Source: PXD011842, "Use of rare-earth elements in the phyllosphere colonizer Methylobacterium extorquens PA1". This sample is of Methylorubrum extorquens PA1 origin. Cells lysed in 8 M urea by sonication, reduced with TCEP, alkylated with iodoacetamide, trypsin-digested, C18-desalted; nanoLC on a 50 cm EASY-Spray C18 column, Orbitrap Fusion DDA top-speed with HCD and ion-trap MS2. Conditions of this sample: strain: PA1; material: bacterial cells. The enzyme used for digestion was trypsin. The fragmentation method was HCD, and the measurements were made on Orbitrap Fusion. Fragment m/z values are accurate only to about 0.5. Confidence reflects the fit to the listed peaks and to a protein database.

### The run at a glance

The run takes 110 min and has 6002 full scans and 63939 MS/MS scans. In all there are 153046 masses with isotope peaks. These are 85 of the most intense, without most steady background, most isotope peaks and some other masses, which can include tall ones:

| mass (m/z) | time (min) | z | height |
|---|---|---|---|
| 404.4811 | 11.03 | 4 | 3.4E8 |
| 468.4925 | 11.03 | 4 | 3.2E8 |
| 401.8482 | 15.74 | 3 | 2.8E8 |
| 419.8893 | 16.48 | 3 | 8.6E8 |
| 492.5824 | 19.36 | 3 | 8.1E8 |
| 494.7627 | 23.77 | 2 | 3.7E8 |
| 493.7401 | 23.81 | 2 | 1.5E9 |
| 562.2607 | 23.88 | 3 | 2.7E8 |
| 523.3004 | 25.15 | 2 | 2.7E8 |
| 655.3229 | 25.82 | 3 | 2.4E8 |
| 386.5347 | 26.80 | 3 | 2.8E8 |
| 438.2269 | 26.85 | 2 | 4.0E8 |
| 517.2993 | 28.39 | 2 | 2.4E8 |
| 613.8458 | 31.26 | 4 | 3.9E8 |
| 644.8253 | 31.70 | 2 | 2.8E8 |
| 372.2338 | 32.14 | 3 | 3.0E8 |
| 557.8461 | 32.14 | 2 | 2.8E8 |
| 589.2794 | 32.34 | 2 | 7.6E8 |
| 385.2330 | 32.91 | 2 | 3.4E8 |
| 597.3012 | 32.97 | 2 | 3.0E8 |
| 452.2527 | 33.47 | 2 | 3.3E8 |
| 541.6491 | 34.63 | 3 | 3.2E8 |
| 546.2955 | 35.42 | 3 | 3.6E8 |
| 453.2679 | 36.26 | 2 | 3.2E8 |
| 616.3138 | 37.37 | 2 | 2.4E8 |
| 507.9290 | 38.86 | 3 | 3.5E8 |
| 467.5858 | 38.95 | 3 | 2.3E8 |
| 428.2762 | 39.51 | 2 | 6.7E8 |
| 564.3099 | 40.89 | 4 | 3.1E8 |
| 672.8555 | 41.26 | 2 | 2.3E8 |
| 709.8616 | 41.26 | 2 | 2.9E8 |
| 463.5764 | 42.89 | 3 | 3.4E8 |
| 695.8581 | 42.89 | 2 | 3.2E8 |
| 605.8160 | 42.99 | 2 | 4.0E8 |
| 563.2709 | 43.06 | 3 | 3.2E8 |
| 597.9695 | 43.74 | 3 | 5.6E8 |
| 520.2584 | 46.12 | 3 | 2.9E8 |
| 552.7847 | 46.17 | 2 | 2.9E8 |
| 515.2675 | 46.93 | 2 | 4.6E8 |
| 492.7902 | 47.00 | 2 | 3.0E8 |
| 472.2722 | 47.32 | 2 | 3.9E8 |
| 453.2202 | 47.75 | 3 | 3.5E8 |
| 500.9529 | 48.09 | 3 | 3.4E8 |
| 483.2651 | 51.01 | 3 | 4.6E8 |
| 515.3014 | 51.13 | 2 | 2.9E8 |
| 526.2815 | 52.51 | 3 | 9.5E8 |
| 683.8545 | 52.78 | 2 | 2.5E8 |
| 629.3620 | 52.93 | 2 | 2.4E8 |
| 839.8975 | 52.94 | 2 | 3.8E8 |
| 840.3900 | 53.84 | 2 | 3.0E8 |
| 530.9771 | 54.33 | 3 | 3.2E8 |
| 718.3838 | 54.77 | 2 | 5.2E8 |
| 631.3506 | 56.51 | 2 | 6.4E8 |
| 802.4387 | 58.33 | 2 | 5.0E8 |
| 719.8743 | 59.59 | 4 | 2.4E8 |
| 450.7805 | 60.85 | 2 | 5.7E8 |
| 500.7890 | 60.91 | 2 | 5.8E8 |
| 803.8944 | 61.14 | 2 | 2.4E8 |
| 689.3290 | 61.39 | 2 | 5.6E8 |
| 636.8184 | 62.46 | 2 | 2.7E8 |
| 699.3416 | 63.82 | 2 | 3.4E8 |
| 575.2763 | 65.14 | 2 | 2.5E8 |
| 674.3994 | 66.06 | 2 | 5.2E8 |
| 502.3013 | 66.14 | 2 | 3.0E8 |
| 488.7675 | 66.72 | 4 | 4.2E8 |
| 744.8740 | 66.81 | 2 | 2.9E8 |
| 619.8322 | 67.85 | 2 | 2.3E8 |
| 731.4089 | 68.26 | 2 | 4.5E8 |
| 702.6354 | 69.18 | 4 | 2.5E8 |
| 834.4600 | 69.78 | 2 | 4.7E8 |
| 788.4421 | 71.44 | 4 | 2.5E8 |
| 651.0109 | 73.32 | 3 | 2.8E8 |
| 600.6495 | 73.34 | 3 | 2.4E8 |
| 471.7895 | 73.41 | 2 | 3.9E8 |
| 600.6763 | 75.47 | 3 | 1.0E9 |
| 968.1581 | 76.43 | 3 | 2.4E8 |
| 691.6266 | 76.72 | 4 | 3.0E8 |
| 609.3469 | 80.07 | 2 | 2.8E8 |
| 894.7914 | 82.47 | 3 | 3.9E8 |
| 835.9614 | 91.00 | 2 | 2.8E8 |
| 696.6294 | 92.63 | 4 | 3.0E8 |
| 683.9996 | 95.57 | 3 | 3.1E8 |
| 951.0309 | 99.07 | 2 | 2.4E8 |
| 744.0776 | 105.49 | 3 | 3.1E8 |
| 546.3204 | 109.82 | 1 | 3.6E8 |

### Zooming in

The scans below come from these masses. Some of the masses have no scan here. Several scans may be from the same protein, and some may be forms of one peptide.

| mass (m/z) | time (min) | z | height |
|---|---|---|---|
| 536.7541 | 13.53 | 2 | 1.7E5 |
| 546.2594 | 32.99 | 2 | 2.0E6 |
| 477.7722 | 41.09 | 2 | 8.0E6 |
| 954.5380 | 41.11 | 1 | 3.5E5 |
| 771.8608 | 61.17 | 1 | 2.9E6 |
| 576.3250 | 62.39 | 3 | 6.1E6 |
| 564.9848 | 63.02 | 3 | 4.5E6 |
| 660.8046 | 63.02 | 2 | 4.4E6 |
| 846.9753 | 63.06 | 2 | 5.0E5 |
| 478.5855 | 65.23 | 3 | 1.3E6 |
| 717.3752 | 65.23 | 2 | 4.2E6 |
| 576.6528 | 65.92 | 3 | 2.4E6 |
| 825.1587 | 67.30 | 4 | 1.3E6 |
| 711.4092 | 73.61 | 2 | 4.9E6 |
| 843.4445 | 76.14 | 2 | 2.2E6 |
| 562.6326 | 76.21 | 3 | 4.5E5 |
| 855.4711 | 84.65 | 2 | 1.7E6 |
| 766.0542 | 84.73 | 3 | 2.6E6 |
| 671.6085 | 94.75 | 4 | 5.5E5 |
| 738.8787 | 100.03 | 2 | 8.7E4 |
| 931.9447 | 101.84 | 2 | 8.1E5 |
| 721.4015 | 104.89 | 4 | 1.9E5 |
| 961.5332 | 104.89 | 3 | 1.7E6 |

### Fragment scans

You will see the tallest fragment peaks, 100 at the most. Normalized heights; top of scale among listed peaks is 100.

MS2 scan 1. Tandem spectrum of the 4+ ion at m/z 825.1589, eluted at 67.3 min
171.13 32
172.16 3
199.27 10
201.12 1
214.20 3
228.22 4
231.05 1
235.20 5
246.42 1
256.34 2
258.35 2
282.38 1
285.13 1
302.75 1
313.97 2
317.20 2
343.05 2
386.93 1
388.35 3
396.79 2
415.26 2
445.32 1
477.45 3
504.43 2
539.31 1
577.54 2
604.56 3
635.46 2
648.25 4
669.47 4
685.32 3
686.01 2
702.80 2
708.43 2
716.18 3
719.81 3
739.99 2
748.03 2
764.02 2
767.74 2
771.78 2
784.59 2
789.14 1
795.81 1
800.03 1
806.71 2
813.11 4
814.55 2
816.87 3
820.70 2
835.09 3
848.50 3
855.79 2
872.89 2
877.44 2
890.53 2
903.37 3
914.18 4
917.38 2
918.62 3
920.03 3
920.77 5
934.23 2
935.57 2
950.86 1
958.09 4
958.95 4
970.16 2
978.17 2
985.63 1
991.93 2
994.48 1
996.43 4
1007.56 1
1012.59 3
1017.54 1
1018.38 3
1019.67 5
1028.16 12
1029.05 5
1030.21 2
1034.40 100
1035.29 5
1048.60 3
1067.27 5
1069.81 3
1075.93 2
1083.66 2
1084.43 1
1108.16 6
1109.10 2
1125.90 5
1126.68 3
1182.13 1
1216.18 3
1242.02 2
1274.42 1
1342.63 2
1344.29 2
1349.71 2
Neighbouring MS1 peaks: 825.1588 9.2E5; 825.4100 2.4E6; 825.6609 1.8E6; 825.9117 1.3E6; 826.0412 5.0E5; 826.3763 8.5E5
Candidate: VVGGLDAAIAHIEANGSHHTDAIITDDTDAAAR
Est. probability: 99%
From: Gamma-glutamyl phosphate reductase (proA, A9W6Q2, Methylorubrum extorquens)
Fragment ions: a2 at 171.13; b2 at 199.27; b3 at 256.34; y3 at 317.20; y4 at 388.35; y18^2 at 934.23; y9 at 935.57; y31-18^3 or y31-17^3 at 1028.16; y10 at 1048.60; y23^2 at 1216.18

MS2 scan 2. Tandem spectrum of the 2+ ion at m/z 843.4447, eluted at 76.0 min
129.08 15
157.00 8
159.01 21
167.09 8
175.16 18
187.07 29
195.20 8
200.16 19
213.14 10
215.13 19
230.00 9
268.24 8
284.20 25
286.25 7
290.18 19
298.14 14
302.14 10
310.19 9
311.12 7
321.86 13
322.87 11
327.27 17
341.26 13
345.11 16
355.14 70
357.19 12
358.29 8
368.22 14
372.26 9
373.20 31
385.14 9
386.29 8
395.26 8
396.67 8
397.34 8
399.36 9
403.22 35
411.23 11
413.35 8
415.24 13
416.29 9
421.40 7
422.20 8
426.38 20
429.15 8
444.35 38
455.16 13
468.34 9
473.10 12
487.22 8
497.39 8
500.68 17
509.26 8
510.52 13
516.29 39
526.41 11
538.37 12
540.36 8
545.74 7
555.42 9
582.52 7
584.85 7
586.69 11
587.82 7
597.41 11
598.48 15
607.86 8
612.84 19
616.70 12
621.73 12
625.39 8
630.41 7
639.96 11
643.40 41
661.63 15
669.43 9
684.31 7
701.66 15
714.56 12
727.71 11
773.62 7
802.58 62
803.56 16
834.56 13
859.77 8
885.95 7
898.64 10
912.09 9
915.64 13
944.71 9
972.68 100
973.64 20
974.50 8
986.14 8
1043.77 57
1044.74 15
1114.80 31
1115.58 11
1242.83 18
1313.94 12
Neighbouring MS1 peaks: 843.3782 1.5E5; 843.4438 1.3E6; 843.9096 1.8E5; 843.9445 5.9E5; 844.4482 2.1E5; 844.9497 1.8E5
Candidate: DVSAAQAAGLTNAIIDR
Est. probability: 99%
From: Gamma-glutamyl phosphate reductase (proA, A9W6Q2, Methylorubrum extorquens)
Fragment ions: y1 at 175.16; a2 at 187.07; b2 at 215.13; b3-18 at 284.20; y2 at 290.18; b3 at 302.14; b4-18 at 355.14; b4 at 373.20; y3 at 403.22; b5-18 at 426.38; b5 at 444.35; y4 at 516.29; b6-17 at 555.42; b7-18 at 625.39; b7 at 643.40; y6 at 701.66; b8 at 714.56; y7 at 802.58; y7+i at 803.56; parent-18^2 at 834.56; y8-17 at 898.64; y8 at 915.64; y9 at 972.68; y9+i at 973.64; y10 at 1043.77; y10+i at 1044.74; y11 at 1114.80; y12 at 1242.83; y13 at 1313.94

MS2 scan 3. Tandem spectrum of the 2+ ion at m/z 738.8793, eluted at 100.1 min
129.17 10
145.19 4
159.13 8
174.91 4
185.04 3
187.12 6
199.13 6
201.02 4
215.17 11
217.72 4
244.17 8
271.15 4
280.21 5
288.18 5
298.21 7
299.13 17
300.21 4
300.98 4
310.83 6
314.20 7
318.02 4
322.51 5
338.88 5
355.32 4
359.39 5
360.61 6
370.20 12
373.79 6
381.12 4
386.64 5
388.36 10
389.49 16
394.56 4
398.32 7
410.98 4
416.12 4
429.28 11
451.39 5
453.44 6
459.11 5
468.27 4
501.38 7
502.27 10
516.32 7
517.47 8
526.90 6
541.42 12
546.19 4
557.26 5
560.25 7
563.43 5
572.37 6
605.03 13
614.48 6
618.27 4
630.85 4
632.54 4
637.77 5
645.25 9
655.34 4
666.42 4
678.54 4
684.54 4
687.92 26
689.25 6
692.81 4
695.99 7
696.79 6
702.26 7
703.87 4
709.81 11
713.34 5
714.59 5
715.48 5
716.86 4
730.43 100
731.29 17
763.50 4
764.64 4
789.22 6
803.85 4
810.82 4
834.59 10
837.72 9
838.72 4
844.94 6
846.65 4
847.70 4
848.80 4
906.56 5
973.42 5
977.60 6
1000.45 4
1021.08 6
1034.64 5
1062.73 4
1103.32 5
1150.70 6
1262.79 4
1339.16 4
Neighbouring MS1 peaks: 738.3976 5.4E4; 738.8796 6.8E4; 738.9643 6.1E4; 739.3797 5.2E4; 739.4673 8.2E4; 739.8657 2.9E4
Candidate: (+43.01)-TATAIAAAMSEGLAR
Est. probability: 90%
From: Gamma-glutamyl phosphate reductase (proA, A9W6Q2, Methylorubrum extorquens)
Fragment ions: b1 at 145.19; b3-18 at 299.13; y3 at 359.39; b4-18 at 370.20; b4 at 388.36; b5 at 501.38; b6 at 572.37; y6-18 at 614.48; y6 at 632.54; b8 at 714.59; y7 at 763.50; y8 at 834.59

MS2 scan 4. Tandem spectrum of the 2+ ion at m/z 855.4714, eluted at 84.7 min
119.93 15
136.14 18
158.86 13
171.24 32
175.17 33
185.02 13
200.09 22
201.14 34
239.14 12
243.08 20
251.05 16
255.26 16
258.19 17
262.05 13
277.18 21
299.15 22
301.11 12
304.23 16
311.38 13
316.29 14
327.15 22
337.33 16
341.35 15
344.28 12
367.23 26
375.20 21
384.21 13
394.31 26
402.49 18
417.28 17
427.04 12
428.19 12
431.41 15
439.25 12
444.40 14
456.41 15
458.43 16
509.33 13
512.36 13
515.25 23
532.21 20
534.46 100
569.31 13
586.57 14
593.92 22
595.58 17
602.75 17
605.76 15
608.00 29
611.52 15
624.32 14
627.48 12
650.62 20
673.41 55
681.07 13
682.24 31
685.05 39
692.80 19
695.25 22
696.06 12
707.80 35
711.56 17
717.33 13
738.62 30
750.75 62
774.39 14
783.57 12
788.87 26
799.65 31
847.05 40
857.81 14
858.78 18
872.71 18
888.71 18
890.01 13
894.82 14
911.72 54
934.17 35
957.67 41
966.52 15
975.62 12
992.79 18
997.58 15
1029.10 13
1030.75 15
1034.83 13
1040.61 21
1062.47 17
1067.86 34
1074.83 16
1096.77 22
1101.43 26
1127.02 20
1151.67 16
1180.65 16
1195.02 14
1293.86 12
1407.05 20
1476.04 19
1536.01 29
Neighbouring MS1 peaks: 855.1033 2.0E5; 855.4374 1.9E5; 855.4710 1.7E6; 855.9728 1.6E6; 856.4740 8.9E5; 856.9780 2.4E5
Candidate: (-17.03)-QLAAFERPNGLLIER
Est. probability: 95%
From: Gamma-glutamyl phosphate reductase (proA, A9W6Q2, Methylorubrum extorquens)
Fragment ions: y1 at 175.17; y2 at 304.23; b4 at 367.23; y3 at 417.28; y8^2 at 456.41; y9^2 or b10^2 at 534.46; b7 at 799.65; y8 at 911.72; y9 at 1067.86; b11 at 1180.65; b12 at 1293.86; b13 at 1407.05; b14 at 1536.01

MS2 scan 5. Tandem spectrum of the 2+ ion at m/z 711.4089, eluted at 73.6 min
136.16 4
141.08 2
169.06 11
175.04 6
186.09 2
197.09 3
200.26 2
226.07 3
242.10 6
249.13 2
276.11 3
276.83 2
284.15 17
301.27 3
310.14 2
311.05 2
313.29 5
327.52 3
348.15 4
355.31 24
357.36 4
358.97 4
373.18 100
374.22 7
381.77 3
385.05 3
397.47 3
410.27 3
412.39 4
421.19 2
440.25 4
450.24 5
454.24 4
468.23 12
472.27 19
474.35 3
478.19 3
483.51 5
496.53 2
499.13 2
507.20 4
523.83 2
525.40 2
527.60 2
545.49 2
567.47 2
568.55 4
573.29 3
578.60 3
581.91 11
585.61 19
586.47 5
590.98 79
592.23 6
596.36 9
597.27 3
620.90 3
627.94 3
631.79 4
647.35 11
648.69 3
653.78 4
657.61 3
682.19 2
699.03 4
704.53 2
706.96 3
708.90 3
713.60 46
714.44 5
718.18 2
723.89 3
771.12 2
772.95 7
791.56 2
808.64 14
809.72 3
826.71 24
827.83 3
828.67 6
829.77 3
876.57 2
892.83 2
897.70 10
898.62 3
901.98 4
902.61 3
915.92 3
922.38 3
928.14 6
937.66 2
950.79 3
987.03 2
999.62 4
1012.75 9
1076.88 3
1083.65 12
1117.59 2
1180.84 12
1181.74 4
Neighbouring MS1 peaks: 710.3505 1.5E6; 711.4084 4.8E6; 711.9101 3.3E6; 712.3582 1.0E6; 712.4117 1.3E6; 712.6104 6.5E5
Candidate: AGLPADAIQLVPTR
Est. probability: 99%
From: Gamma-glutamyl phosphate reductase (proA, A9W6Q2, Methylorubrum extorquens)
Fragment ions: b3 at 242.10; y3-18 at 355.31; y3 at 373.18; y3+i at 374.22; b5 at 410.27; y4 at 472.27; b6 at 525.40; y5-18 at 567.47; y11-18^2 at 581.91; y5 at 585.61; y5+i at 586.47; y11^2 at 590.98; b7 at 596.36; b7+i at 597.27; y12^2 at 647.35; y6 at 713.60; y6+i at 714.44; y7-18 at 808.64; y7-18+i at 809.72; y7 at 826.71; y7+i at 827.83; y8 at 897.70; y8+i at 898.62; y9 at 1012.75; y10 at 1083.65; y11 at 1180.84; y11+i at 1181.74

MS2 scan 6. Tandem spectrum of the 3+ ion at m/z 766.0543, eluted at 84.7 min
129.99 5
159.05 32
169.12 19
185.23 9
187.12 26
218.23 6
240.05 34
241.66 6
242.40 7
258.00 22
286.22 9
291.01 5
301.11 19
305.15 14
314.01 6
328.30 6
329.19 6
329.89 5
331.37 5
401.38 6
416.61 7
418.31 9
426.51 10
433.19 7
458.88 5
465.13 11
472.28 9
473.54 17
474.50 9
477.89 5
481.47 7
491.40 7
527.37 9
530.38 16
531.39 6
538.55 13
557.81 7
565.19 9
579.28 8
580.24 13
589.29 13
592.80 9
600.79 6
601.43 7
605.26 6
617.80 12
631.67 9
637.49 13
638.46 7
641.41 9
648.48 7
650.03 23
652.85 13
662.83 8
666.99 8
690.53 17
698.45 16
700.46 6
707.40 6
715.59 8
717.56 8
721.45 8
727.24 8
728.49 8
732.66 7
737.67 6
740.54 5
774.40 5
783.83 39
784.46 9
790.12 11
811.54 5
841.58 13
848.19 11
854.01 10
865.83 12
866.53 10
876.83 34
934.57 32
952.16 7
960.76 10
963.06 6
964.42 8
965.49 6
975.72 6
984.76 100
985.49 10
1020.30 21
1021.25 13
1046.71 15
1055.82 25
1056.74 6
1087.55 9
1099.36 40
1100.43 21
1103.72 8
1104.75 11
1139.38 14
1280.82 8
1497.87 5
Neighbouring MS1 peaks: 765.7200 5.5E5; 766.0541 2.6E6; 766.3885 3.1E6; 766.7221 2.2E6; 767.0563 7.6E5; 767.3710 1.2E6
Candidate: VSAATDADWRTEYLDAIISAK
Est. probability: 99%
From: Gamma-glutamyl phosphate reductase (proA, A9W6Q2, Methylorubrum extorquens)
Fragment ions: immonium W at 159.05; b2-18 at 169.12; b2 at 187.12; y2 at 218.23; b3-18 at 240.05; b3 at 258.00; y3 at 305.15; b4 at 329.19; y4 at 418.31; y12^2 at 690.53; y7-17 at 700.46; y7 at 717.56; y13-18^2 at 774.40; y13^2 at 783.83; b15^2 at 848.19; y15^2 at 876.83; y17^2 at 984.76; y18^2 at 1020.30; y19-18^2 at 1046.71; y19^2 at 1055.82; y20^2 at 1099.36

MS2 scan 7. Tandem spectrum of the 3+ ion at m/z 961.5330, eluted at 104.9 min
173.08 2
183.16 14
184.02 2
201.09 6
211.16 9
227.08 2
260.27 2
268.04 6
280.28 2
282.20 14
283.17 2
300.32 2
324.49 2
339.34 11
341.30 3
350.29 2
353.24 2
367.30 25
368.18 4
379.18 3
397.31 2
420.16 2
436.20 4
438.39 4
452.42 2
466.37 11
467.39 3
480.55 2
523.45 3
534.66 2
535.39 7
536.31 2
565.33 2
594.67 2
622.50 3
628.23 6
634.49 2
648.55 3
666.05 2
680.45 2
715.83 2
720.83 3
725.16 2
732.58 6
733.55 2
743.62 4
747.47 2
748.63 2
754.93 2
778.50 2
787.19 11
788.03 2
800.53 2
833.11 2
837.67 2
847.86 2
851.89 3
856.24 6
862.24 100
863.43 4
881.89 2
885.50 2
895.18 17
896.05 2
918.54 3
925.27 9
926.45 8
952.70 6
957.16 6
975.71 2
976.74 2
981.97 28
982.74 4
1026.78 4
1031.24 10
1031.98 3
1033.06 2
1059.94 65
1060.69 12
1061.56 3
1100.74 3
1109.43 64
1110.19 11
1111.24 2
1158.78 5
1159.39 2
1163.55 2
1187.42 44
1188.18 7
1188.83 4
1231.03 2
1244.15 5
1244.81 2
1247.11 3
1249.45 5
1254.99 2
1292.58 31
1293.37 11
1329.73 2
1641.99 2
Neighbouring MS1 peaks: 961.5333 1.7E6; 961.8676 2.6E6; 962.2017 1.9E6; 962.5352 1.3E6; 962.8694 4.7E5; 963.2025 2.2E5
Candidate: ISVPLGVVGVIFESRPNVTADAGALC(+57.02)LK
Est. probability: 99%
From: Gamma-glutamyl phosphate reductase (proA, A9W6Q2, Methylorubrum extorquens)
Fragment ions: b2-18 at 183.16; b2 at 201.09; y2 at 260.27; b3-18 at 282.20; b4-18 at 379.18; y3 at 420.16; y7 at 732.58; y7+i at 733.55; y14^2 at 743.62; y15^2 at 787.19; y25^3 at 862.24; y26^3 at 895.18; y9 at 918.54; y17^2 at 925.27; y18^2 at 981.97; y19^2 at 1031.24; y20^2 at 1059.94; y21^2 at 1109.43; y22^2 at 1158.78; y23^2 at 1187.42; y25^2 at 1292.58

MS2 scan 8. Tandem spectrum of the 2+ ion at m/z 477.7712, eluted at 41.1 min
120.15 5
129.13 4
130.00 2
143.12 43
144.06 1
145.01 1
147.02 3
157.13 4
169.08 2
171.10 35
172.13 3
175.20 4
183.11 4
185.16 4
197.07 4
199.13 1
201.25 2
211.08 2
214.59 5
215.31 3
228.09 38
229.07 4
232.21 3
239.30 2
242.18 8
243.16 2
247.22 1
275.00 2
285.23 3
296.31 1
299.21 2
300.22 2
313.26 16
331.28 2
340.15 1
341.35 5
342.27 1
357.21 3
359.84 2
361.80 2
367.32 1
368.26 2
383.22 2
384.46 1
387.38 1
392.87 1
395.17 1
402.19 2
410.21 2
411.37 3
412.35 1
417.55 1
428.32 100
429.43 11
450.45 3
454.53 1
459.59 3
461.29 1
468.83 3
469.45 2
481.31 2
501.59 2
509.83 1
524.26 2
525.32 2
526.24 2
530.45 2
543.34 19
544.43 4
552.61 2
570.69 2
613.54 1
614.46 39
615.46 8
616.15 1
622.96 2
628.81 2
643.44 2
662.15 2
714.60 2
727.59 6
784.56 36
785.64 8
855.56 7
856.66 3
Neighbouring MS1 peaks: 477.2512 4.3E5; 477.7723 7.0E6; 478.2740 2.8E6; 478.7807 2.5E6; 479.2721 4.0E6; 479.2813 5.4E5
Candidate: VAGLADPVGR
Est. probability: 99%
From: Gamma-glutamyl phosphate reductase (proA, A9W6Q2, Methylorubrum extorquens)
Fragment ions: a2 at 143.12; y1-18 at 157.13; b2 at 171.10; y1 at 175.20; b3 at 228.09; y2 at 232.21; a4 or y3-18 at 313.26; y3 at 331.28; b4 at 341.35; y4-17 at 411.37; y4 at 428.32; y4+i at 429.43; y5 at 543.34; y5+i at 544.43; y6 at 614.46; y6+i at 615.46; y7 at 727.59; y8 at 784.56; y8+i at 785.64; y9 at 855.56; y9+i at 856.66

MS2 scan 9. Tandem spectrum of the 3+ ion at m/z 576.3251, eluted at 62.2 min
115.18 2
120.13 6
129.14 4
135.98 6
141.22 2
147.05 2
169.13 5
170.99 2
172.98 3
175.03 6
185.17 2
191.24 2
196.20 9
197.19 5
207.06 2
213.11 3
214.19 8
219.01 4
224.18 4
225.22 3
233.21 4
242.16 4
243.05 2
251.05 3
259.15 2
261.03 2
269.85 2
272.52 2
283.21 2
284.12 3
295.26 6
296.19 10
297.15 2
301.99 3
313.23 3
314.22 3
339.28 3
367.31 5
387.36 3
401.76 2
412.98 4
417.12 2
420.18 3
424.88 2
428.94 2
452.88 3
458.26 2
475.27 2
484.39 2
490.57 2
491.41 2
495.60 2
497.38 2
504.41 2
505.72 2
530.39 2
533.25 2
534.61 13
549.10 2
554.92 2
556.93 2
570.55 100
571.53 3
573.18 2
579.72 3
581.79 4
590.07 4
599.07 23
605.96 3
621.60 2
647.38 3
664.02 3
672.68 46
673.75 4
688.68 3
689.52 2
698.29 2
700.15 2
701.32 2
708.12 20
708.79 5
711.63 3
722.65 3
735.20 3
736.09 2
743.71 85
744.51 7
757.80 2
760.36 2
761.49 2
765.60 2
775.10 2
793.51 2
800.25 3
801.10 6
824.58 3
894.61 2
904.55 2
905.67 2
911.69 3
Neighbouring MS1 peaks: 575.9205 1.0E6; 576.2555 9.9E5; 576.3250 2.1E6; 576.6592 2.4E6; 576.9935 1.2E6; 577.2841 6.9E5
Candidate: QLAAFERPNGLLIER
Est. probability: 99%
From: Gamma-glutamyl phosphate reductase (proA, A9W6Q2, Methylorubrum extorquens)
Fragment ions: immonium F at 120.13; y1 at 175.03; a2 at 214.19; b2 at 242.16; b3-17 at 296.19; b3 at 313.23; y4 at 530.39; y9^2 at 534.61; parent-18^3 at 570.55; y10^2 at 599.07; y11^2 at 672.68; y12^2 at 708.12; y13^2 at 743.71

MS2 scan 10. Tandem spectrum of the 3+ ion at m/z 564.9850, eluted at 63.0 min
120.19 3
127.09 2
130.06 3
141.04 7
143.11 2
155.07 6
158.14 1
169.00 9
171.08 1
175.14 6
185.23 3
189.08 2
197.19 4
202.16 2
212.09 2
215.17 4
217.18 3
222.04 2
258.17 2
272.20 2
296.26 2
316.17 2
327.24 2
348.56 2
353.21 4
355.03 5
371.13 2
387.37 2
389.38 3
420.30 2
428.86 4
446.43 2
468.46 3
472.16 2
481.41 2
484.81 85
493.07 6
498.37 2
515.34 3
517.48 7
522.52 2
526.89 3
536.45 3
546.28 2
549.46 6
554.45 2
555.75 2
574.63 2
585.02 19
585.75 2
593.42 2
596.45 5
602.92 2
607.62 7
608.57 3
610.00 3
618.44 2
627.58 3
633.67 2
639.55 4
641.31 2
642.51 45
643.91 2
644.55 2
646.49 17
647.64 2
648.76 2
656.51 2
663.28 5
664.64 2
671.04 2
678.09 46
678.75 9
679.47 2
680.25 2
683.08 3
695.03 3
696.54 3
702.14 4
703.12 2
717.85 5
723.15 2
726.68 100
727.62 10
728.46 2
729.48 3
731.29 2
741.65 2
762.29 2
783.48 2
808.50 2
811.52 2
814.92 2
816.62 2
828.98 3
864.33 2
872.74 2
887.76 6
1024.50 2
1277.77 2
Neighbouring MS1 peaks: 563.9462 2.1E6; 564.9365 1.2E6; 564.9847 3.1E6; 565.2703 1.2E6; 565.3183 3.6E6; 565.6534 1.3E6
Candidate: AGLPADAIQLVPTRDR
Est. probability: 99%
From: Gamma-glutamyl phosphate reductase (proA, A9W6Q2, Methylorubrum extorquens)
Fragment ions: y1 at 175.14; y13^3 at 484.81; y8^2 at 493.07; y9^2 at 549.46; y10^2 at 585.02; b7 at 596.45; y11^2 at 642.51; y12^2 at 678.09; y13^2 at 726.68; y15^2 at 811.52

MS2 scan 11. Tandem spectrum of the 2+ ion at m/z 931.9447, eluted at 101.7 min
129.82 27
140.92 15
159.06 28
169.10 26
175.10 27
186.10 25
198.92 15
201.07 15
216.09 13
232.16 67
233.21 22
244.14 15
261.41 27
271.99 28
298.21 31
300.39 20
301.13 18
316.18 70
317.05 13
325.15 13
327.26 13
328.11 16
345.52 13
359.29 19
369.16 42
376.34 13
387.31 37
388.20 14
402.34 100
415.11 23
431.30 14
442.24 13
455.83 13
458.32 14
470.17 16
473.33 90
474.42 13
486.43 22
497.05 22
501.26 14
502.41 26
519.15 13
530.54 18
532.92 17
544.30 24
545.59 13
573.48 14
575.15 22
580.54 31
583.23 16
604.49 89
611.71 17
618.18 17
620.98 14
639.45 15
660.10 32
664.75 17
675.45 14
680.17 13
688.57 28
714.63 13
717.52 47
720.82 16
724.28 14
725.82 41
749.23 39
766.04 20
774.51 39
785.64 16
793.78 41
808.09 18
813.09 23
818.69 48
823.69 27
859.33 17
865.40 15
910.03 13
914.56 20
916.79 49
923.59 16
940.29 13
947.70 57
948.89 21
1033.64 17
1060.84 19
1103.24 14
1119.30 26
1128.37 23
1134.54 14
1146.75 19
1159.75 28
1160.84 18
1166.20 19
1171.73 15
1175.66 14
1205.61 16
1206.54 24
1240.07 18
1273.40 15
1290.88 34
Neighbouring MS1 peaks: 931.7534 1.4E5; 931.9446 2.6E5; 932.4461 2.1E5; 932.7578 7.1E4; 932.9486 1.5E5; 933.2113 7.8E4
Candidate: SDLADADDLETLMAGIGR
Est. probability: 99%
From: Gamma-glutamyl phosphate reductase (proA, A9W6Q2, Methylorubrum extorquens)
Fragment ions: y1 or a2 at 175.10; y2 at 232.16; b3-18 at 298.21; b3 at 316.18; y3-18 at 327.26; y3 at 345.52; a4 at 359.29; b4-18 at 369.16; b4 at 387.31; b4+i at 388.20; y4 at 402.34; y5 at 473.33; y5+i at 474.42; b5 at 502.41; b6 at 573.48; y6 at 604.49; b7 at 688.57; y7 at 717.52; y15^2 at 774.51; y8 at 818.69; y9 at 947.70; y9+i at 948.89; y10 at 1060.84; b11 at 1146.75; y11 at 1175.66; y12 at 1290.88

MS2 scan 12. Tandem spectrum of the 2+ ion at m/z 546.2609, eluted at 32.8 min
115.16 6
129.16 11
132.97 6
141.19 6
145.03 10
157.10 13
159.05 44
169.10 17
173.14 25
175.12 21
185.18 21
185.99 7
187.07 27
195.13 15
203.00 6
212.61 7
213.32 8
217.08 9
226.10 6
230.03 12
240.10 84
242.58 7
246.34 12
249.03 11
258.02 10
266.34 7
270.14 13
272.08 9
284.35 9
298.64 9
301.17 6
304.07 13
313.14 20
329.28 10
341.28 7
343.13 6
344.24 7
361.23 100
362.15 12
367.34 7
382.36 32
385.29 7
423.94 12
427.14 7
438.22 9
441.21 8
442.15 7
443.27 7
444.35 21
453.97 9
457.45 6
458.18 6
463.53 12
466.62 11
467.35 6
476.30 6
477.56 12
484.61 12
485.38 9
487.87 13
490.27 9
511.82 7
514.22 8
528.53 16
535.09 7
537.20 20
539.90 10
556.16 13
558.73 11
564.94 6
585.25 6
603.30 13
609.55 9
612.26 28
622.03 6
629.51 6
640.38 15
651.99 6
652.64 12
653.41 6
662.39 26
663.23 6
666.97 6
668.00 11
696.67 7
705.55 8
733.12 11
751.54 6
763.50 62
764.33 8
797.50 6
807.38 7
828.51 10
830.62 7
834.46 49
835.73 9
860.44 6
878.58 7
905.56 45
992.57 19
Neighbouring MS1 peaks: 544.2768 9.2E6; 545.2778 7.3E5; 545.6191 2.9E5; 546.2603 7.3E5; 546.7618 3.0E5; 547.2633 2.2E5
Compared with scan 6, this peptide measures about 1204.63 Da lighter. Shared peaks include that scan's b2 and b4. Shifted by that mass, divided by the ion's charge: scan 6's y17^2 to 382.36 (y6^2 here).
Candidate: VSAATDADWR
Est. probability: 99%
From: Gamma-glutamyl phosphate reductase (proA, A9W6Q2, Methylorubrum extorquens)
Fragment ions: y1-18 at 157.10; b2-18 at 169.10; y1 at 175.12; b2 at 187.07; b3-18 at 240.10; b4 at 329.28; y2-17 at 344.24; y2 at 361.23; y2+i at 362.15; y6^2 at 382.36; y3 at 476.30; parent-18^2 at 537.20; y5 at 662.39; y5+i at 663.23; y6 at 763.50; y6+i at 764.33; y7 at 834.46; y8 at 905.56; y9 at 992.57

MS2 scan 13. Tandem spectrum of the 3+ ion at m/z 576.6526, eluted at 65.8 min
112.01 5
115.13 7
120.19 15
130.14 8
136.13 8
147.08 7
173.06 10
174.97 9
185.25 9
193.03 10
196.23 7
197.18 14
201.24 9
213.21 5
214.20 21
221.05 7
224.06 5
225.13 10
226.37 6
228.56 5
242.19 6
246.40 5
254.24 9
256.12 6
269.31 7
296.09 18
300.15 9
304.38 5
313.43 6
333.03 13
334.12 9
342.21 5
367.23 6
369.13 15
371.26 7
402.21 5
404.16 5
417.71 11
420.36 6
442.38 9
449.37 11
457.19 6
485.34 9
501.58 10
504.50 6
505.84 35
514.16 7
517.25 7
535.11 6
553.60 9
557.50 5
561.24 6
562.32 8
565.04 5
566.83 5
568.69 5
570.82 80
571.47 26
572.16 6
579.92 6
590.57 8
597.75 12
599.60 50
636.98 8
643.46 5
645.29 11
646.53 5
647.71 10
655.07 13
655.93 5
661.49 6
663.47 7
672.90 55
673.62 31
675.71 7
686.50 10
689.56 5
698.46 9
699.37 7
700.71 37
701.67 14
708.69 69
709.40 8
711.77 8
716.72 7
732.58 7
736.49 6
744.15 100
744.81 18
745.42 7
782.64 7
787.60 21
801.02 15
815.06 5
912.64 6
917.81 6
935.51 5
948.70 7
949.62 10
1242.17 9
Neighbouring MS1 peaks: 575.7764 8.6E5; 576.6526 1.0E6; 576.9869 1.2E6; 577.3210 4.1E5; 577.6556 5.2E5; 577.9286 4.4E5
Against scan 9, the neutral mass is about 0.98 Da heavier. The peaks in common include scan 9's b2, y1, y11^2 and y13^2.
Candidate: QLAAFERPN(+0.98)GLLIER
Est. probability: 95%
From: Gamma-glutamyl phosphate reductase (proA, A9W6Q2, Methylorubrum extorquens)
Fragment ions: immonium F at 120.19; y1 at 174.97; a2 at 214.20; b2-17 at 225.13; b2 at 242.19; b3-17 at 296.09; b4-17 at 367.23; b9-18^2 at 505.84; parent-18^3 at 570.82; y10^2 at 599.60; y5 at 643.46; y11^2 at 672.90; y6 at 700.71; y6+i at 701.67; y12^2 at 708.69; y13^2 at 744.15; y8 at 912.64

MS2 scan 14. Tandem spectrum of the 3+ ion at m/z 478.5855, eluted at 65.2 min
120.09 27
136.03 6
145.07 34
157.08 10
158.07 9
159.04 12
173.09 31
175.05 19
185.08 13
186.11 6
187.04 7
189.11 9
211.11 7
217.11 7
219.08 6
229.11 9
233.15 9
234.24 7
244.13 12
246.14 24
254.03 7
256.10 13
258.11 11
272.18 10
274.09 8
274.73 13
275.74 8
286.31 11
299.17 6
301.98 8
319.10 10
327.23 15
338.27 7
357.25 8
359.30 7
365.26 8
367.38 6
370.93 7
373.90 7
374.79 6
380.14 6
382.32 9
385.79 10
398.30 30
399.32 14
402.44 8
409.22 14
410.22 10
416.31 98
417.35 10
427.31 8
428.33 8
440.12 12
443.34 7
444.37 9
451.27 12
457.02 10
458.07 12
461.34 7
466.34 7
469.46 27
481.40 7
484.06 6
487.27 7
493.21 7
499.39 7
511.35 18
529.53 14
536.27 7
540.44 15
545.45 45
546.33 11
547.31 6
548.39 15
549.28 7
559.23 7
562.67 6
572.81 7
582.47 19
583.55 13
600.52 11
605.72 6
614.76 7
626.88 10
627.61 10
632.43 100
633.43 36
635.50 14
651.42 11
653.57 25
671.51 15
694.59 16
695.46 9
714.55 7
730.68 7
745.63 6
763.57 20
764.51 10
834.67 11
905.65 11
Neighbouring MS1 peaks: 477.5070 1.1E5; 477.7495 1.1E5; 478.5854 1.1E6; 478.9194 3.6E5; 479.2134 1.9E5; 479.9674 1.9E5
Against scan 3, this peptide measures about 43.01 Da lighter. The peaks in common include that scan's y3, y6, y7 and y8. Moved by the same mass: that scan's b8 to 671.51.
Candidate: TATAIAAAMSEGLAR
Est. probability: 99%
From: Gamma-glutamyl phosphate reductase (proA, A9W6Q2, Methylorubrum extorquens)
Fragment ions: a2 at 145.07; b2 at 173.09; y1 at 175.05; y2 or a3 at 246.14; b3 at 274.09; b4-18 or b8-18^2 at 327.23; y3 at 359.30; y7^2 at 382.32; y4-18 at 398.30; y4 at 416.31; y4+i at 417.35; b6-18 at 511.35; b6 or b12-18^2 at 529.53; y5 or y11^2 at 545.45; b7 at 600.52; y6 at 632.43; y6+i at 633.43; b8 at 671.51; y7 at 763.57; y7+i at 764.51; y8 at 834.67; y9 at 905.65

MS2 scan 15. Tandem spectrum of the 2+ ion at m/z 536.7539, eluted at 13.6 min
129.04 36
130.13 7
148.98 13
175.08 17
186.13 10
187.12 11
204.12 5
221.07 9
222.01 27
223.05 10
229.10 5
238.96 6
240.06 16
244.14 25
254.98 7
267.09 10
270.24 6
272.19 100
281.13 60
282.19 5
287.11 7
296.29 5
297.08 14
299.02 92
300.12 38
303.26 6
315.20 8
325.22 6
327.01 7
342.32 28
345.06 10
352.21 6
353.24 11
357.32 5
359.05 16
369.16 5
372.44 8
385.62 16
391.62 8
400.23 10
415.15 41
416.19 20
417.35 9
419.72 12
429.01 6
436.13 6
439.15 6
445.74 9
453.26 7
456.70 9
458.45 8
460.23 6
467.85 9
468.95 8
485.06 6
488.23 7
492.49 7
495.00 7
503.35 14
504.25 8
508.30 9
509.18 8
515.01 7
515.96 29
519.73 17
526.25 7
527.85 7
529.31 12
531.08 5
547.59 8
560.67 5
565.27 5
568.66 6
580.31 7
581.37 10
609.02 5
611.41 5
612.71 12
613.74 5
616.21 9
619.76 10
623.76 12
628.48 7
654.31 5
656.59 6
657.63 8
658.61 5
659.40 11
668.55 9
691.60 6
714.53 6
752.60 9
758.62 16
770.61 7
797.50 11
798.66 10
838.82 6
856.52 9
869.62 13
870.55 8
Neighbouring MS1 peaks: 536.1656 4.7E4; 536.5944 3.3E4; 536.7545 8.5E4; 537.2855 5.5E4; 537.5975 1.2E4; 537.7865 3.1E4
Candidate: GDAATQAADPR
Est. probability: 90%
From: Gamma-glutamyl phosphate reductase (proA, A9W6Q2, Methylorubrum extorquens)
Fragment ions: y1 at 175.08; b3 at 244.14; y2 at 272.19; a4 at 287.11; b4-18 at 297.08; b4 at 315.20; y3-18 at 369.16; y8^2 at 415.15; y10^2 at 508.30; b6-18 at 526.25; y5 at 529.31

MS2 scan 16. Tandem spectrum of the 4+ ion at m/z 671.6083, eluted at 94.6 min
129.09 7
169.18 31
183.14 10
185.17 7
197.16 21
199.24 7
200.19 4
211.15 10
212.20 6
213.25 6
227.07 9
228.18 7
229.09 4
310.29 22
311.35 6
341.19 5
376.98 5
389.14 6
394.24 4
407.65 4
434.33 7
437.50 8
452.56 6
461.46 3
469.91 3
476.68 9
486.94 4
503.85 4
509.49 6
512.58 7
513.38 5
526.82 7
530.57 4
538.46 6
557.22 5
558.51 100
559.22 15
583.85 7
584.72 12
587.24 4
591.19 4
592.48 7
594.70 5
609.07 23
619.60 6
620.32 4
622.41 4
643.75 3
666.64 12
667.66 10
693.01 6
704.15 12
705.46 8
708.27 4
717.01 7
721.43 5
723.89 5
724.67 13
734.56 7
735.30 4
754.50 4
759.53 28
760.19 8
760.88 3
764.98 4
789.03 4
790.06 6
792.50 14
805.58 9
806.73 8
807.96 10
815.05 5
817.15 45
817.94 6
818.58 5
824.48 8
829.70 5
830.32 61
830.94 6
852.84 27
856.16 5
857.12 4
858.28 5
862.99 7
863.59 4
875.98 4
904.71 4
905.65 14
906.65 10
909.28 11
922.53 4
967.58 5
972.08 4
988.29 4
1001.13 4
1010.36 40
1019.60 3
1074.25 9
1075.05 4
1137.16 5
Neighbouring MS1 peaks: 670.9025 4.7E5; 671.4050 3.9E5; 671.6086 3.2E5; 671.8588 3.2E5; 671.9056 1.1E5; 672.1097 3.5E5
Candidate: PVLNLKSDLADADDLETLMAGIGRR
Est. probability: 99%
From: Gamma-glutamyl phosphate reductase (proA, A9W6Q2, Methylorubrum extorquens)
Fragment ions: a2 at 169.18; b2 at 197.16; b3 at 310.29; y8^2 at 437.50; y5 at 558.51; y11^2 at 609.07; y12^2 at 666.64; y14^2 at 759.53; y22^3 at 792.50; y15-18^2 at 807.96; y15^2 at 817.15; y16^2 at 852.84; y17^2 at 909.28; y19^2 at 1010.36; y20^2 at 1074.25

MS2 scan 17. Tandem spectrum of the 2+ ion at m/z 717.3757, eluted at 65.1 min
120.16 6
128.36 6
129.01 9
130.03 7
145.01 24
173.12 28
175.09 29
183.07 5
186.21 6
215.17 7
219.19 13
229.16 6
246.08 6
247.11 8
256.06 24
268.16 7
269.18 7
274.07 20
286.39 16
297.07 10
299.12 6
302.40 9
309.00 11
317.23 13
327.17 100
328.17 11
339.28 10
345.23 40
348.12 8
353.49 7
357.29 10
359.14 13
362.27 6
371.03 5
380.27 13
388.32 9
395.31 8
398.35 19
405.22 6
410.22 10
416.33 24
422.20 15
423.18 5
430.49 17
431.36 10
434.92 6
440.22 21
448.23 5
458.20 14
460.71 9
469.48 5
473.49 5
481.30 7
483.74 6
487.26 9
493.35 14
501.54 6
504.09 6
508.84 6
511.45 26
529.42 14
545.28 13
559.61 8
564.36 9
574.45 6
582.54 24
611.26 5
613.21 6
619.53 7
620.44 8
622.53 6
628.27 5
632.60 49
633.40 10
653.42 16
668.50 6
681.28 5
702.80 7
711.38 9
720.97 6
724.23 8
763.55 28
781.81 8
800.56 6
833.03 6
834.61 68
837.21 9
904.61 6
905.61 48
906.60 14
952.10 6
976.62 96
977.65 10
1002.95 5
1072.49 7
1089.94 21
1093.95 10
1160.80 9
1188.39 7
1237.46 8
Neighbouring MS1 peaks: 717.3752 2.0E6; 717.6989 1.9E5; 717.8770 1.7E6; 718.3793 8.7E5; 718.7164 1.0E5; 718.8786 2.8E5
The same neutral mass as scan 14, in a different charge state and at about the same time. The peaks in common include that scan's b3, y1, y3, y4, y6, y7, y8 and y9.
Candidate: TATAIAAAMSEGLAR
Est. probability: 99%
From: Gamma-glutamyl phosphate reductase (proA, A9W6Q2, Methylorubrum extorquens)
Fragment ions: a2 at 145.01; b2 at 173.12; y1 at 175.09; y2-17 at 229.16; b3 at 274.07; a4 at 317.23; b4-18 at 327.17; b4 at 345.23; y3 at 359.14; y4-18 at 398.35; y4 at 416.33; a5 at 430.49; b5-18 at 440.22; b5 at 458.20; a6 at 501.54; b6-18 at 511.45; b6 at 529.42; y5 at 545.28; b7-18 at 582.54; y6 at 632.60; b8-18 at 653.42; y7 at 763.55; y8 at 834.61; y9 at 905.61; y9+i at 906.60; y10 at 976.62; y10+i at 977.65; y12 at 1160.80

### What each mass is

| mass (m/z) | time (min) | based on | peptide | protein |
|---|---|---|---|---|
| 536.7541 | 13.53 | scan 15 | GDAATQAADPR | proA |
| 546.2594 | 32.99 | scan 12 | VSAATDADWR | proA |
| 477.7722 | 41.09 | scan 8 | VAGLADPVGR | proA |
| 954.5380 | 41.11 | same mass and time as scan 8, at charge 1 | VAGLADPVGR | proA |
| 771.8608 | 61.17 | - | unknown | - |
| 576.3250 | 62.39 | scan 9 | QLAAFERPNGLLIER | proA |
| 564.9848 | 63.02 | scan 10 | AGLPADAIQLVPTRDR | proA |
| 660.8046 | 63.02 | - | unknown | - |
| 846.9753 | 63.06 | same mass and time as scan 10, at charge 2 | AGLPADAIQLVPTRDR | proA |
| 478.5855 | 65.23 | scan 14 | TATAIAAAMSEGLAR | proA |
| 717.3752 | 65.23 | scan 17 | TATAIAAAMSEGLAR | proA |
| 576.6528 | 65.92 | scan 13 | QLAAFERPN(+0.98)GLLIER | proA |
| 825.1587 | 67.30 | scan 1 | VVGGLDAAIAHIEANGSHHTDAIITDDTDAAAR | proA |
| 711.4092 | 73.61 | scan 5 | AGLPADAIQLVPTR | proA |
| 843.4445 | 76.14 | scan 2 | DVSAAQAAGLTNAIIDR | proA |
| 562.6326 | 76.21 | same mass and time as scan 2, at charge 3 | DVSAAQAAGLTNAIIDR | proA |
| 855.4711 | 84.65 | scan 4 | (-17.03)-QLAAFERPNGLLIER | proA |
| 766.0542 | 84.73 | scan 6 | VSAATDADWRTEYLDAIISAK | proA |
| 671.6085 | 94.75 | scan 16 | PVLNLKSDLADADDLETLMAGIGRR | proA |
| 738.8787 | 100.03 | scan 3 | (+43.01)-TATAIAAAMSEGLAR | proA |
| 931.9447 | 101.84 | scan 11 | SDLADADDLETLMAGIGR | proA |
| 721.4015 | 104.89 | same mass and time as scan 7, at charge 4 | ISVPLGVVGVIFESRPNVTADAGALC(+57.02)LK | proA |
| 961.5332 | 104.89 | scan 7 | ISVPLGVVGVIFESRPNVTADAGALC(+57.02)LK | proA |

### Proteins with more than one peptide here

- Scans 1, 2, 3, 4, 5, 6, 7, 8, 9, 10, 11, 12, 13, 14, 15, 16 and 17: 13 peptides of Gamma-glutamyl phosphate reductase (proA, A9W6Q2, Methylorubrum extorquens). These scans cover residues 2-26, 67-83, 101-153, 169-199 and 305-369 of its 432 residues.